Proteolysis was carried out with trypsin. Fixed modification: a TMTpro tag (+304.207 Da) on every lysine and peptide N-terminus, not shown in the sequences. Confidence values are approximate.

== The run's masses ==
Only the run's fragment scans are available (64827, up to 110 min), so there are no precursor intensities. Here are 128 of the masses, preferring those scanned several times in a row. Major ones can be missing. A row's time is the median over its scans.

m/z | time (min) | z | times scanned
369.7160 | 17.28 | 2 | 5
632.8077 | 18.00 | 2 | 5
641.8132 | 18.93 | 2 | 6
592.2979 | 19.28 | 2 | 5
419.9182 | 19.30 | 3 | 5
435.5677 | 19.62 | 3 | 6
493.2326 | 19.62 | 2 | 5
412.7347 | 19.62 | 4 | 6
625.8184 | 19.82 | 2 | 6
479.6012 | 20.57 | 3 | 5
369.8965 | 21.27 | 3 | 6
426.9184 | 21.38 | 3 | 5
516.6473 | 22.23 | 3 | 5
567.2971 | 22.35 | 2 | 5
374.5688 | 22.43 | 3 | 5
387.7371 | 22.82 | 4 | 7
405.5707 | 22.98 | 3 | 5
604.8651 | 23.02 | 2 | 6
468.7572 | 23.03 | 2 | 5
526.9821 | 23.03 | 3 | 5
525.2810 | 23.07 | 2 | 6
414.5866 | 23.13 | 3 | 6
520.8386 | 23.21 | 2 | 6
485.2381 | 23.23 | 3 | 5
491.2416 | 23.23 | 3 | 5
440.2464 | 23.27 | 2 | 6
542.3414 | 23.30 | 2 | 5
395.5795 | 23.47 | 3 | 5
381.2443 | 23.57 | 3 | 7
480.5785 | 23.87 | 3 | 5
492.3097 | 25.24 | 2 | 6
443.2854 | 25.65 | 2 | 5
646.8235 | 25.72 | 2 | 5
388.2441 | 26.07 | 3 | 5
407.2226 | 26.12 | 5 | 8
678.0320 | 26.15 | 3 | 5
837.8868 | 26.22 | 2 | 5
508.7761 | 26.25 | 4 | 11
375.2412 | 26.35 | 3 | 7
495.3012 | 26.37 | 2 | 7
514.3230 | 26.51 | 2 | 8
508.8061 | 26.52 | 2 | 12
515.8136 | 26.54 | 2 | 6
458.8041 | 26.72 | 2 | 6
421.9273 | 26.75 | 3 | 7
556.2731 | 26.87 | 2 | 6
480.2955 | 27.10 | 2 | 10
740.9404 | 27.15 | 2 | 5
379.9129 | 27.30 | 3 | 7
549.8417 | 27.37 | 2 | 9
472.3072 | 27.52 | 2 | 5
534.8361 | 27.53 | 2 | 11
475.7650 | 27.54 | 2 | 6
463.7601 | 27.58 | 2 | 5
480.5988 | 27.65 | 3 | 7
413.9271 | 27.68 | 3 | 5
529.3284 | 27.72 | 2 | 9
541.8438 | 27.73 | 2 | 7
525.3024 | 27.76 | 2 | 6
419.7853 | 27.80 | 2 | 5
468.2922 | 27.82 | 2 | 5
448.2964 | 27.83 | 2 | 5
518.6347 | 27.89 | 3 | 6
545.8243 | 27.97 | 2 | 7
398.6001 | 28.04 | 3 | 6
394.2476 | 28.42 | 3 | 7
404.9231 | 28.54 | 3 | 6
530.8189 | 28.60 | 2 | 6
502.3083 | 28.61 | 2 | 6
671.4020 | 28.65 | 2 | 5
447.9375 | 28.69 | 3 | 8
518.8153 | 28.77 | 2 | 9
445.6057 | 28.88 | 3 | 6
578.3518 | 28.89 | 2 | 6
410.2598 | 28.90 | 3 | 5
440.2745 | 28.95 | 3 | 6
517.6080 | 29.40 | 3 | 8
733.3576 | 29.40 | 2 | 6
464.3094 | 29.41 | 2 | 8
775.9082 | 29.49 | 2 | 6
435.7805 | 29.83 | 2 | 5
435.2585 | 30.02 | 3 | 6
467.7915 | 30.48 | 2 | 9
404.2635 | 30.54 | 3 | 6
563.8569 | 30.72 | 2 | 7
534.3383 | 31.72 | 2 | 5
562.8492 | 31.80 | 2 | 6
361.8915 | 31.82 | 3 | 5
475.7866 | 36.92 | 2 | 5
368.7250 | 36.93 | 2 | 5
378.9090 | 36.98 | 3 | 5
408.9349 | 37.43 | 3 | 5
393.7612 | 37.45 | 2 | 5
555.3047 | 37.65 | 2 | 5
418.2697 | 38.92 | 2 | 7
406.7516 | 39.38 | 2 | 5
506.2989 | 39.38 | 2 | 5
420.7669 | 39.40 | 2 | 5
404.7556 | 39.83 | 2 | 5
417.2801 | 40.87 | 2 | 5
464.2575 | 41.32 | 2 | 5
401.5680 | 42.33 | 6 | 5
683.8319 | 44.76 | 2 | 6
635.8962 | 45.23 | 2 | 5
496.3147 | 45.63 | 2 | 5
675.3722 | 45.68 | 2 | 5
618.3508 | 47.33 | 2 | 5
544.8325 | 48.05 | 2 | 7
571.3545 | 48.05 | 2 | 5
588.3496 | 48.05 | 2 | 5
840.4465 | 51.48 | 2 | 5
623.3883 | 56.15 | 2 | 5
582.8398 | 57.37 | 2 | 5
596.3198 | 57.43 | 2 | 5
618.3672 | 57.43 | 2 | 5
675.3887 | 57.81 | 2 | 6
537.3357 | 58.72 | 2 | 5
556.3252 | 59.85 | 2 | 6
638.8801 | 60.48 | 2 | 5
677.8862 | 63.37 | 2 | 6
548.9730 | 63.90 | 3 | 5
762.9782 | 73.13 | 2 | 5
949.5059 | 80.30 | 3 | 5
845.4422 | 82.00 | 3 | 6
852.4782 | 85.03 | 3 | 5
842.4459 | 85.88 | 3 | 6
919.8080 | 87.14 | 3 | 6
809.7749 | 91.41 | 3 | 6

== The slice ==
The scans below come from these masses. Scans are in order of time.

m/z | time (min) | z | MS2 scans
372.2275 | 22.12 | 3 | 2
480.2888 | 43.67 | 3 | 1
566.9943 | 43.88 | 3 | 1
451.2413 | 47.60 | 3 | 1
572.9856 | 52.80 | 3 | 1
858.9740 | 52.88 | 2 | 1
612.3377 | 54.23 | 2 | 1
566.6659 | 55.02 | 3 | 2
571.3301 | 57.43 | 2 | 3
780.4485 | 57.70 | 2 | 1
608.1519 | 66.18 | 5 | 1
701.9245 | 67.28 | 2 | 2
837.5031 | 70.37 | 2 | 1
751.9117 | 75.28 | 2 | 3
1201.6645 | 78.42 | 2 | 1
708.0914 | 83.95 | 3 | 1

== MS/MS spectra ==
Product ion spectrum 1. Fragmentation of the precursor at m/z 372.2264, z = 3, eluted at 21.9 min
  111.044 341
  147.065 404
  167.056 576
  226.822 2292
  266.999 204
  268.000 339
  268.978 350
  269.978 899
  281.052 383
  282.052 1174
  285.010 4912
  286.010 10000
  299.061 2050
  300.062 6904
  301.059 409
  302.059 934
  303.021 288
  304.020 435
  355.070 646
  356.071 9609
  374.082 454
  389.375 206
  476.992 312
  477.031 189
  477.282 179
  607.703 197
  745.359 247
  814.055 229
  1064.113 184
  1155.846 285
Fragment annotation: none made
Suggested sequence: no confident match

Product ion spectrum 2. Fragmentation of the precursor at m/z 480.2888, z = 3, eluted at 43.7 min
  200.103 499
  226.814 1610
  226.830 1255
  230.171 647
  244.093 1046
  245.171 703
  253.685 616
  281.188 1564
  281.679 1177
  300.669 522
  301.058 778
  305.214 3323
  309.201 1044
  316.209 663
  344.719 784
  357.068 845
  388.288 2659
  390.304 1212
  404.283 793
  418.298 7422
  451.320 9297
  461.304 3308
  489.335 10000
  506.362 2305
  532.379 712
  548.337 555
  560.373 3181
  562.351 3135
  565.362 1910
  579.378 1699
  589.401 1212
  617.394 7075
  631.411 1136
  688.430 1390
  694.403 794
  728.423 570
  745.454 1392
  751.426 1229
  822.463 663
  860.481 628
Fragment annotation: 451.320 y1 +K | 579.378 y2 +Q | 694.403 y3 +D | 751.426 y4 +G | 822.463 y5 +A | 418.298 b1 +L | 489.335 b2 +A | 617.394 b3 +Q | 688.430 b4 +A | 745.454 b5 +G | 860.481 b6 +D | 562.351 y2-NH3 | 281.679 y2-NH3(2+) | 728.423 b5-NH3 | 390.304 a1 | 589.401 a3 | 200.103 int AQ | 244.093 int DQ | 305.214 intact tag
Suggested sequence: LAQAGDQK (0.99)

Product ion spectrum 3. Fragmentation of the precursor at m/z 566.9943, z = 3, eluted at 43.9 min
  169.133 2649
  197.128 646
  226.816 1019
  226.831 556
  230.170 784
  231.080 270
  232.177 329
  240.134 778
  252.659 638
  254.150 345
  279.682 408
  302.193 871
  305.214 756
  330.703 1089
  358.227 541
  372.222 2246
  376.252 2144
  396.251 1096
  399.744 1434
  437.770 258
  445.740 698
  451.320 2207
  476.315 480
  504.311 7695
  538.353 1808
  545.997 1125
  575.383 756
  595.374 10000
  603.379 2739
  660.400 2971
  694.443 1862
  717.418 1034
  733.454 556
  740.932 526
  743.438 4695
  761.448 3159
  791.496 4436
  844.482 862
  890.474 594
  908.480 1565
Fragment annotation: 451.320 y1 +K | 538.353 y2 +S | 595.374 y3 +G | 694.443 y4 +V | 791.496 y5 +P | 396.251 y5(2+) | 376.252 b1 +A | 504.311 b2 +Q | 603.379 b3 +V | 660.400 b4 +G | 761.448 b5 +T | 908.480 b6 +M[+15.9949] | 743.438 b5-H2O | 844.482 b6-CH4SO | 890.474 b6-H2O | 476.315 a2 | 575.383 a3 | 733.454 a5 | 169.133 int PV-CO | 197.128 int PV | 254.150 int PVG | 305.214 intact tag
Suggested sequence: AQVGTM[+15.9949]PVGSK (0.99)

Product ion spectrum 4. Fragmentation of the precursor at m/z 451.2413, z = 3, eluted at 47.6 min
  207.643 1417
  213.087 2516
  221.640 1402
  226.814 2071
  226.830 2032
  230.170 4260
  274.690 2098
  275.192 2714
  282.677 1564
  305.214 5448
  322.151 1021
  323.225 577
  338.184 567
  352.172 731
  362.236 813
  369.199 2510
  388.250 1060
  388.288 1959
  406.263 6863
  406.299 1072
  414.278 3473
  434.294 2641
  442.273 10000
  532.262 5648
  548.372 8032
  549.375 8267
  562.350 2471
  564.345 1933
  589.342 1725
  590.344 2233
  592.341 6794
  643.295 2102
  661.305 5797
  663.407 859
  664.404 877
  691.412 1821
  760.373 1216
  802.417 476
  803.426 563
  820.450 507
Fragment annotation: 369.199 y3 +GHR | 532.262 y4 +Y | 661.305 y5 +E | 760.373 y6 +V | 406.263 b1 +T | 592.341 b2 +W | 691.412 b3 +V | 820.450 b4 +E | 352.172 y3-NH3 | 643.295 y5-H2O | 322.151 y5-H2O(2+) | 564.345 a2 | 305.214 intact tag
Suggested sequence: TWVEYGHR (0.99)

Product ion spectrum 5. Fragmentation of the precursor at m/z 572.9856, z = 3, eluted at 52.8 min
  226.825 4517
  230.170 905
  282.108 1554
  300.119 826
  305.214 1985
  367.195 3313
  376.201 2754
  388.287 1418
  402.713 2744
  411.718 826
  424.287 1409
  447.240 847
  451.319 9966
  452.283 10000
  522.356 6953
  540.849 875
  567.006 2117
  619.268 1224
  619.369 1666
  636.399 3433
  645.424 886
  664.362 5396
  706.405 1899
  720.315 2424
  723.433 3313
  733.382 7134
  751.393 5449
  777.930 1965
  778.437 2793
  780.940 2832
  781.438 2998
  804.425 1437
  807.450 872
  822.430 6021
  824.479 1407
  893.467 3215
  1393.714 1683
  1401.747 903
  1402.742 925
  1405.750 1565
Fragment annotation: 451.319 y1 +K | 522.356 y2 +A | 636.399 y3 +N | 723.433 y4 +S | 824.479 y5 +T | 452.283 b1 +F | 664.362 b3 +PD | 751.393 b4 +S | 822.430 b5 +A | 893.467 b6 +A | 619.369 y3-NH3 | 706.405 y4-NH3 | 807.450 y5-NH3 | 733.382 b4-H2O | 804.425 b5-H2O | 424.287 a1 | 282.108 int PDS-H2O | 300.119 int PDS | 305.214 intact tag
Suggested sequence: FPDSAATSNAK (0.99)

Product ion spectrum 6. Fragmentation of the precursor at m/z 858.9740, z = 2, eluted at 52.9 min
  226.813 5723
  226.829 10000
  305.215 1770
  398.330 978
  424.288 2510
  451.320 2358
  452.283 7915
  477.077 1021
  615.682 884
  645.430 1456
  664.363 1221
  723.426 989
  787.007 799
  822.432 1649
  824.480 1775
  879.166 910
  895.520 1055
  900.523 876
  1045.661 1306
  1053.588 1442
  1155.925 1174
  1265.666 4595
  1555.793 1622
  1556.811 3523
The same neutral mass as scan 5, at another charge and at about the same time. Recurring here: scan 5's b1, b3, b5, y1, y4 and y5.
Fragment annotation: 451.320 y1 +K | 723.426 y4 +SNA | 824.480 y5 +T | 895.520 y6 +A | 1053.588 y8 +SA | 1265.666 y10 +PD | 452.283 b1 +F | 664.363 b3 +PD | 822.432 b5 +SA | 424.288 a1 | 305.215 intact tag
Suggested sequence: FPDSAATSNAK (0.99)

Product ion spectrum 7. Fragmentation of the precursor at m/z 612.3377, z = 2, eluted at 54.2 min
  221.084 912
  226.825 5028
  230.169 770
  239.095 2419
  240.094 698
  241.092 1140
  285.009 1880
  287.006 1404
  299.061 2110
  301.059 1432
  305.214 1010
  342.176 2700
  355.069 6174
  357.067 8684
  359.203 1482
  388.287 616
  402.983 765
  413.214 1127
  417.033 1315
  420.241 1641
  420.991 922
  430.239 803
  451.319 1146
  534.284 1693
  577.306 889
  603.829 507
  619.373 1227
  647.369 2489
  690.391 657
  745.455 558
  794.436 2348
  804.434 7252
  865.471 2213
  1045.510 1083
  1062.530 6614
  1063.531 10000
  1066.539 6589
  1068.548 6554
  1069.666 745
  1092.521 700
Fragment annotation: 359.203 y3 +PSR | 430.239 y4 +A | 577.306 y5 +F | 690.391 y6 +I | 804.434 y7 +N | 420.241 b1 +D | 534.284 b2 +N | 647.369 b3 +I | 794.436 b4 +F | 865.471 b5 +A | 342.176 y3-NH3 | 413.214 y4-NH3 | 619.373 a3 | 603.829 precursor-NH3(2+) | 305.214 intact tag
Suggested sequence: DNIFAPSR (0.99)

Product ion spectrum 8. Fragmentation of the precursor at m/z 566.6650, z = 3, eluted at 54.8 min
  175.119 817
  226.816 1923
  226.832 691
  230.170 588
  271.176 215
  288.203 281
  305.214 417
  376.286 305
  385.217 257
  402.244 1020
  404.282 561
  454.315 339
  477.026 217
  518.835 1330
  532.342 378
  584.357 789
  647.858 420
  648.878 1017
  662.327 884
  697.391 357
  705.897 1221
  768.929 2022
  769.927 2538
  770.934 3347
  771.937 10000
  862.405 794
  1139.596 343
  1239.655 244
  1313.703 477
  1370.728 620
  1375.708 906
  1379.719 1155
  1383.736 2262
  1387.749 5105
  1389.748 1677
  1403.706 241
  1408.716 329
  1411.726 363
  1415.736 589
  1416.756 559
Fragment annotation: 175.119 y1 +R | 288.203 y2 +L | 402.244 y3 +N | 662.327 y5 +ME | 862.405 y7 +AE | 647.858 y8(2+) +K | 404.282 b1 +V | 454.315 b3(2+) +KA | 518.835 b4(2+) +E | 584.357 b5(2+) +M | 648.878 b6(2+) +E | 705.897 b7(2+) +N | 271.176 y2-NH3 | 385.217 y3-NH3 | 697.391 b7-NH3(2+) | 376.286 a1 | 305.214 intact tag
Suggested sequence: VKAEMENLR (0.99)

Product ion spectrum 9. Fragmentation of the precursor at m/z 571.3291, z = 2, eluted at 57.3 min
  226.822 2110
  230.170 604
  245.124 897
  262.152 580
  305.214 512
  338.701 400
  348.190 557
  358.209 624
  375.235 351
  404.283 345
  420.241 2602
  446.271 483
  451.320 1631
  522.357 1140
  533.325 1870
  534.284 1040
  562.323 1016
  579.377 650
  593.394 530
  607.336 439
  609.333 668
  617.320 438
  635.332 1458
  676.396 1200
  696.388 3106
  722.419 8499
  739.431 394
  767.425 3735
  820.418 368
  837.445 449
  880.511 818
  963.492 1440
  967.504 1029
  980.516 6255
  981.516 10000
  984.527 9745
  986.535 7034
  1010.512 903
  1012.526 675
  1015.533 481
Fragment annotation: 262.152 y2 +SR | 375.235 y3 +L | 446.271 y4 +A | 609.333 y5 +Y | 722.419 y6 +L | 420.241 b1 +D | 533.325 b2 +L | 696.388 b3 +Y | 767.425 b4 +A | 880.511 b5 +L | 245.124 y2-NH3 | 358.209 y3-NH3 | 739.431 a4 | 562.323 precursor-H2O(2+) | 348.190 int LYA | 305.214 intact tag
Suggested sequence: DLYALSR (0.99)

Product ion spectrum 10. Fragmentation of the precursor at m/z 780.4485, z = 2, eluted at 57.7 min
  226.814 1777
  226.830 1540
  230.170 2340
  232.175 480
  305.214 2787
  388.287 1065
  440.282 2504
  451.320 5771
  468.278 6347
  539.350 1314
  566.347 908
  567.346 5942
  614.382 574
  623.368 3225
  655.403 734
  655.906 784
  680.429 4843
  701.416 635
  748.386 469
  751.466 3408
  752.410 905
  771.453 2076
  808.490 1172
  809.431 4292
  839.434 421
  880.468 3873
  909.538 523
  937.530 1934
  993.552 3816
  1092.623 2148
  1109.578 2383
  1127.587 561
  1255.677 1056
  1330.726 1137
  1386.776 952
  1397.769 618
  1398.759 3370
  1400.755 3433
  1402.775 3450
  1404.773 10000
Fragment annotation: 451.320 y1 +K | 566.347 y2 +N[+0.9840] | 623.368 y3 +G | 752.410 y4 +E | 809.431 y5 +G | 880.468 y6 +A | 993.552 y7 +L | 1092.623 y8 +V | 468.278 b1 +Y | 567.346 b2 +V | 680.429 b3 +L | 751.466 b4 +A | 808.490 b5 +G | 937.530 b6 +E | 1109.578 b8 +GN[+0.9840] | 440.282 a1 | 539.350 a2 | 909.538 a6 | 305.214 intact tag
Suggested sequence: YVLAGEGN[+0.9840]K (0.99)

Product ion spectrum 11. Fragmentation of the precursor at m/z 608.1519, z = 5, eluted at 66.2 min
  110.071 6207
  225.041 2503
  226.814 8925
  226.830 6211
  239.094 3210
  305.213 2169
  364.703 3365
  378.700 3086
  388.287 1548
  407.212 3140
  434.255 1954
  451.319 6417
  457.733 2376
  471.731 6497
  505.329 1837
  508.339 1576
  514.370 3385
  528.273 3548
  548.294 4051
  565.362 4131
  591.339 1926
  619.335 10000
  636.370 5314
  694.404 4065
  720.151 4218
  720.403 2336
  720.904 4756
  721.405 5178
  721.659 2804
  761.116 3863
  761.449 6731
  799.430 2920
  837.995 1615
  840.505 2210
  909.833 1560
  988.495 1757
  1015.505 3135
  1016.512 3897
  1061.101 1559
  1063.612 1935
Fragment annotation: 514.370 y4 | 761.116 y14(3+) | 434.255 b1 +E | 548.294 b2 +N | 619.335 b3 +A | 378.700 b4(2+) +H | 407.212 b5(2+) +G | 471.731 b6(2+) +E | 528.273 b7(2+) +L | 591.339 a3 | 110.071 immonium H | 305.213 intact tag | 761.449 y14(3+) 13C
Suggested sequence: ENAHGELFPEDKKDILIR (0.90)

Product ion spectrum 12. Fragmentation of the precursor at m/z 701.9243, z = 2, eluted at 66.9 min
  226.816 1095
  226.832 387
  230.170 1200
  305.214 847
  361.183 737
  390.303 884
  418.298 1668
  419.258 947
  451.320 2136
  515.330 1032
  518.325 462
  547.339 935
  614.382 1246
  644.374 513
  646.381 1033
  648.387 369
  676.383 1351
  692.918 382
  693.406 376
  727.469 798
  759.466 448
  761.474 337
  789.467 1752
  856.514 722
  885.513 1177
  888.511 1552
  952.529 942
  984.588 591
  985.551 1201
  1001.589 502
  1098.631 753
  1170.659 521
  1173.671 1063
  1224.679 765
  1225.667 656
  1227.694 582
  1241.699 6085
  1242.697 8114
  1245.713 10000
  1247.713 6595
Fragment annotation: 515.330 y5 | 644.374 y6 +E | 885.513 y9 +GAI | 984.588 y10 +V | 419.258 b1 +N | 518.325 b2 +V | 646.381 b4 +GA | 759.466 b5 +I | 888.511 b6 +E | 1001.589 b7 +I | 692.918 precursor-H2O(2+) | 693.406 precursor-NH3(2+) | 305.214 intact tag
Suggested sequence: NVGAIEIIGGR (0.90)

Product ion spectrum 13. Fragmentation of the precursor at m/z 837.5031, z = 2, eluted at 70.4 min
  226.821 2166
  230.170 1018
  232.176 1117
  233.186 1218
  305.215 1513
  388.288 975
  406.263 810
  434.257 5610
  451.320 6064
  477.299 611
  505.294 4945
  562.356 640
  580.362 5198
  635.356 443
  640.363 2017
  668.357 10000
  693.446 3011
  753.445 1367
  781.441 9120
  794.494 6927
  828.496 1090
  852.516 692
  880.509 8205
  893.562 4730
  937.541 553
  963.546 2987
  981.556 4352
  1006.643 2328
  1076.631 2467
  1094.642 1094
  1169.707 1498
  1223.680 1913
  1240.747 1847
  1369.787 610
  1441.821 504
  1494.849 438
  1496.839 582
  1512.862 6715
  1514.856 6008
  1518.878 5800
Fragment annotation: 451.320 y1 +K | 580.362 y2 +E | 693.446 y3 +I | 794.494 y4 +T | 893.562 y5 +V | 1006.643 y6 +I | 1169.707 y7 +Y | 1240.747 y8 +A | 434.257 b1 +E | 505.294 b2 +A | 668.357 b3 +Y | 781.441 b4 +I | 880.509 b5 +V | 981.556 b6 +T | 1094.642 b7 +I | 1223.680 b8 +E | 562.356 y2-H2O | 963.546 b6-H2O | 1076.631 b7-H2O | 406.263 a1 | 477.299 a2 | 640.363 a3 | 753.445 a4 | 852.516 a5 | 828.496 precursor-H2O(2+) | 305.215 intact tag
Suggested sequence: EAYIVTIEK (0.99)

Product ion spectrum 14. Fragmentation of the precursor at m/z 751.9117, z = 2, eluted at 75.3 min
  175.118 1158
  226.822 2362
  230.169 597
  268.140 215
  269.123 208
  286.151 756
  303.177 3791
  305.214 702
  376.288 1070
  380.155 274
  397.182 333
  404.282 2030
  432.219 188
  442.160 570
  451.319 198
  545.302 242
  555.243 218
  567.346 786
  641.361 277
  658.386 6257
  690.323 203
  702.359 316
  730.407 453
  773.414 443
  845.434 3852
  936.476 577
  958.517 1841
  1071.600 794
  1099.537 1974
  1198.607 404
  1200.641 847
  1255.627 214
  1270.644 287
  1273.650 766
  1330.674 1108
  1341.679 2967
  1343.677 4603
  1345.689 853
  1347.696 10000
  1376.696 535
Fragment annotation: 175.118 y1 +R | 303.177 y2 +Q | 432.219 y3 +E | 545.302 y4 +L | 658.386 y5 +L | 773.414 y6 +D | 936.476 y7 +Y | 1099.537 y8 +Y | 404.282 b1 +V | 567.346 b2 +Y | 730.407 b3 +Y | 845.434 b4 +D | 958.517 b5 +L | 1071.600 b6 +L | 1200.641 b7 +E | 286.151 y2-NH3 | 641.361 y5-NH3 | 376.288 a1 | 442.160 int YYD | 555.243 int YYDL | 305.214 intact tag
Suggested sequence: VYYDLLEQR (0.99)

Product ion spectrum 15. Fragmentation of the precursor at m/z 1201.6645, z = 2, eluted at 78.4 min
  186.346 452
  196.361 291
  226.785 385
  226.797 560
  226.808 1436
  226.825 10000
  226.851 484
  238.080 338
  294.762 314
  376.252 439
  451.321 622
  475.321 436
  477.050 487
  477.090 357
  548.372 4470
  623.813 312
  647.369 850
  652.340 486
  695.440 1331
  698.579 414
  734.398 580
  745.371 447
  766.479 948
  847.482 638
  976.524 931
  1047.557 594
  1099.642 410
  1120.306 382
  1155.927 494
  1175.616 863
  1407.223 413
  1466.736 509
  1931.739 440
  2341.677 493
Fragment annotation: 451.321 y1 +K | 548.372 y2 +P | 695.440 y3 +F | 766.479 y4 +A | 1099.642 y7 +YGI | 376.252 b1 +A | 475.321 b2 +V | 647.369 b4 +GD | 734.398 b5 +S | 847.482 b6 +L | 976.524 b7 +E | 1047.557 b8 +A | 1175.616 b9 +Q | 1466.736 b11 +QY
Suggested sequence: AVGDSLEAQQYGIAFPK (0.99)

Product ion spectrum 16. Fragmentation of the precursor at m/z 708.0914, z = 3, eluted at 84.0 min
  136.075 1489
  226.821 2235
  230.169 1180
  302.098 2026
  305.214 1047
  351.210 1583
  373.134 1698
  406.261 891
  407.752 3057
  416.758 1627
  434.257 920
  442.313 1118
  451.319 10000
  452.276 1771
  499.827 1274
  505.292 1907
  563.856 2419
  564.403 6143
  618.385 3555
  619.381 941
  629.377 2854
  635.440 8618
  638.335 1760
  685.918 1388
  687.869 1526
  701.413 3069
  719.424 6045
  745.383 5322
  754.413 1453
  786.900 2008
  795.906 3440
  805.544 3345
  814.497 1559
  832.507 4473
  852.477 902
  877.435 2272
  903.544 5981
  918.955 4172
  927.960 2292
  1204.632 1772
Fragment annotation: 451.319 y1 +K | 564.403 y2 +L | 635.440 y3 +A | 805.544 y5 +GI | 434.257 b1 +E | 505.292 b2 +A | 719.424 b4 +IT | 832.507 b5 +L | 903.544 b6 +A | 1204.632 b9 +N[+0.9840]GE | 701.413 b4-H2O | 814.497 b5-H2O | 406.261 a1 | 302.098 int N[+0.9840]GE | 373.134 int AN[+0.9840]GE | 305.214 intact tag
Suggested sequence: EAITLAN[+0.9840]GELGIALK (0.90)

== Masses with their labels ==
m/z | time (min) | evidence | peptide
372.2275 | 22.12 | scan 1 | unassigned
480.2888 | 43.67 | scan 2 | LAQAGDQK
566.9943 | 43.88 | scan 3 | AQVGTM[+15.9949]PVGSK
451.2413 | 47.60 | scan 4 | TWVEYGHR
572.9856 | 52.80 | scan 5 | FPDSAATSNAK
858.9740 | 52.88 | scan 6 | FPDSAATSNAK
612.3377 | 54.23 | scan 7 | DNIFAPSR
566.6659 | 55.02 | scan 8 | VKAEMENLR
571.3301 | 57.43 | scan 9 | DLYALSR
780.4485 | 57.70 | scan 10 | YVLAGEGN[+0.9840]K
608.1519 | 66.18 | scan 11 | ENAHGELFPEDKKDILIR
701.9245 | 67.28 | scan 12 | NVGAIEIIGGR
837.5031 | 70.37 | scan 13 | EAYIVTIEK
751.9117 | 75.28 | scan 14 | VYYDLLEQR
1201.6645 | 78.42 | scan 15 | AVGDSLEAQQYGIAFPK
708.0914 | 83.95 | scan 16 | EAITLAN[+0.9840]GELGIALK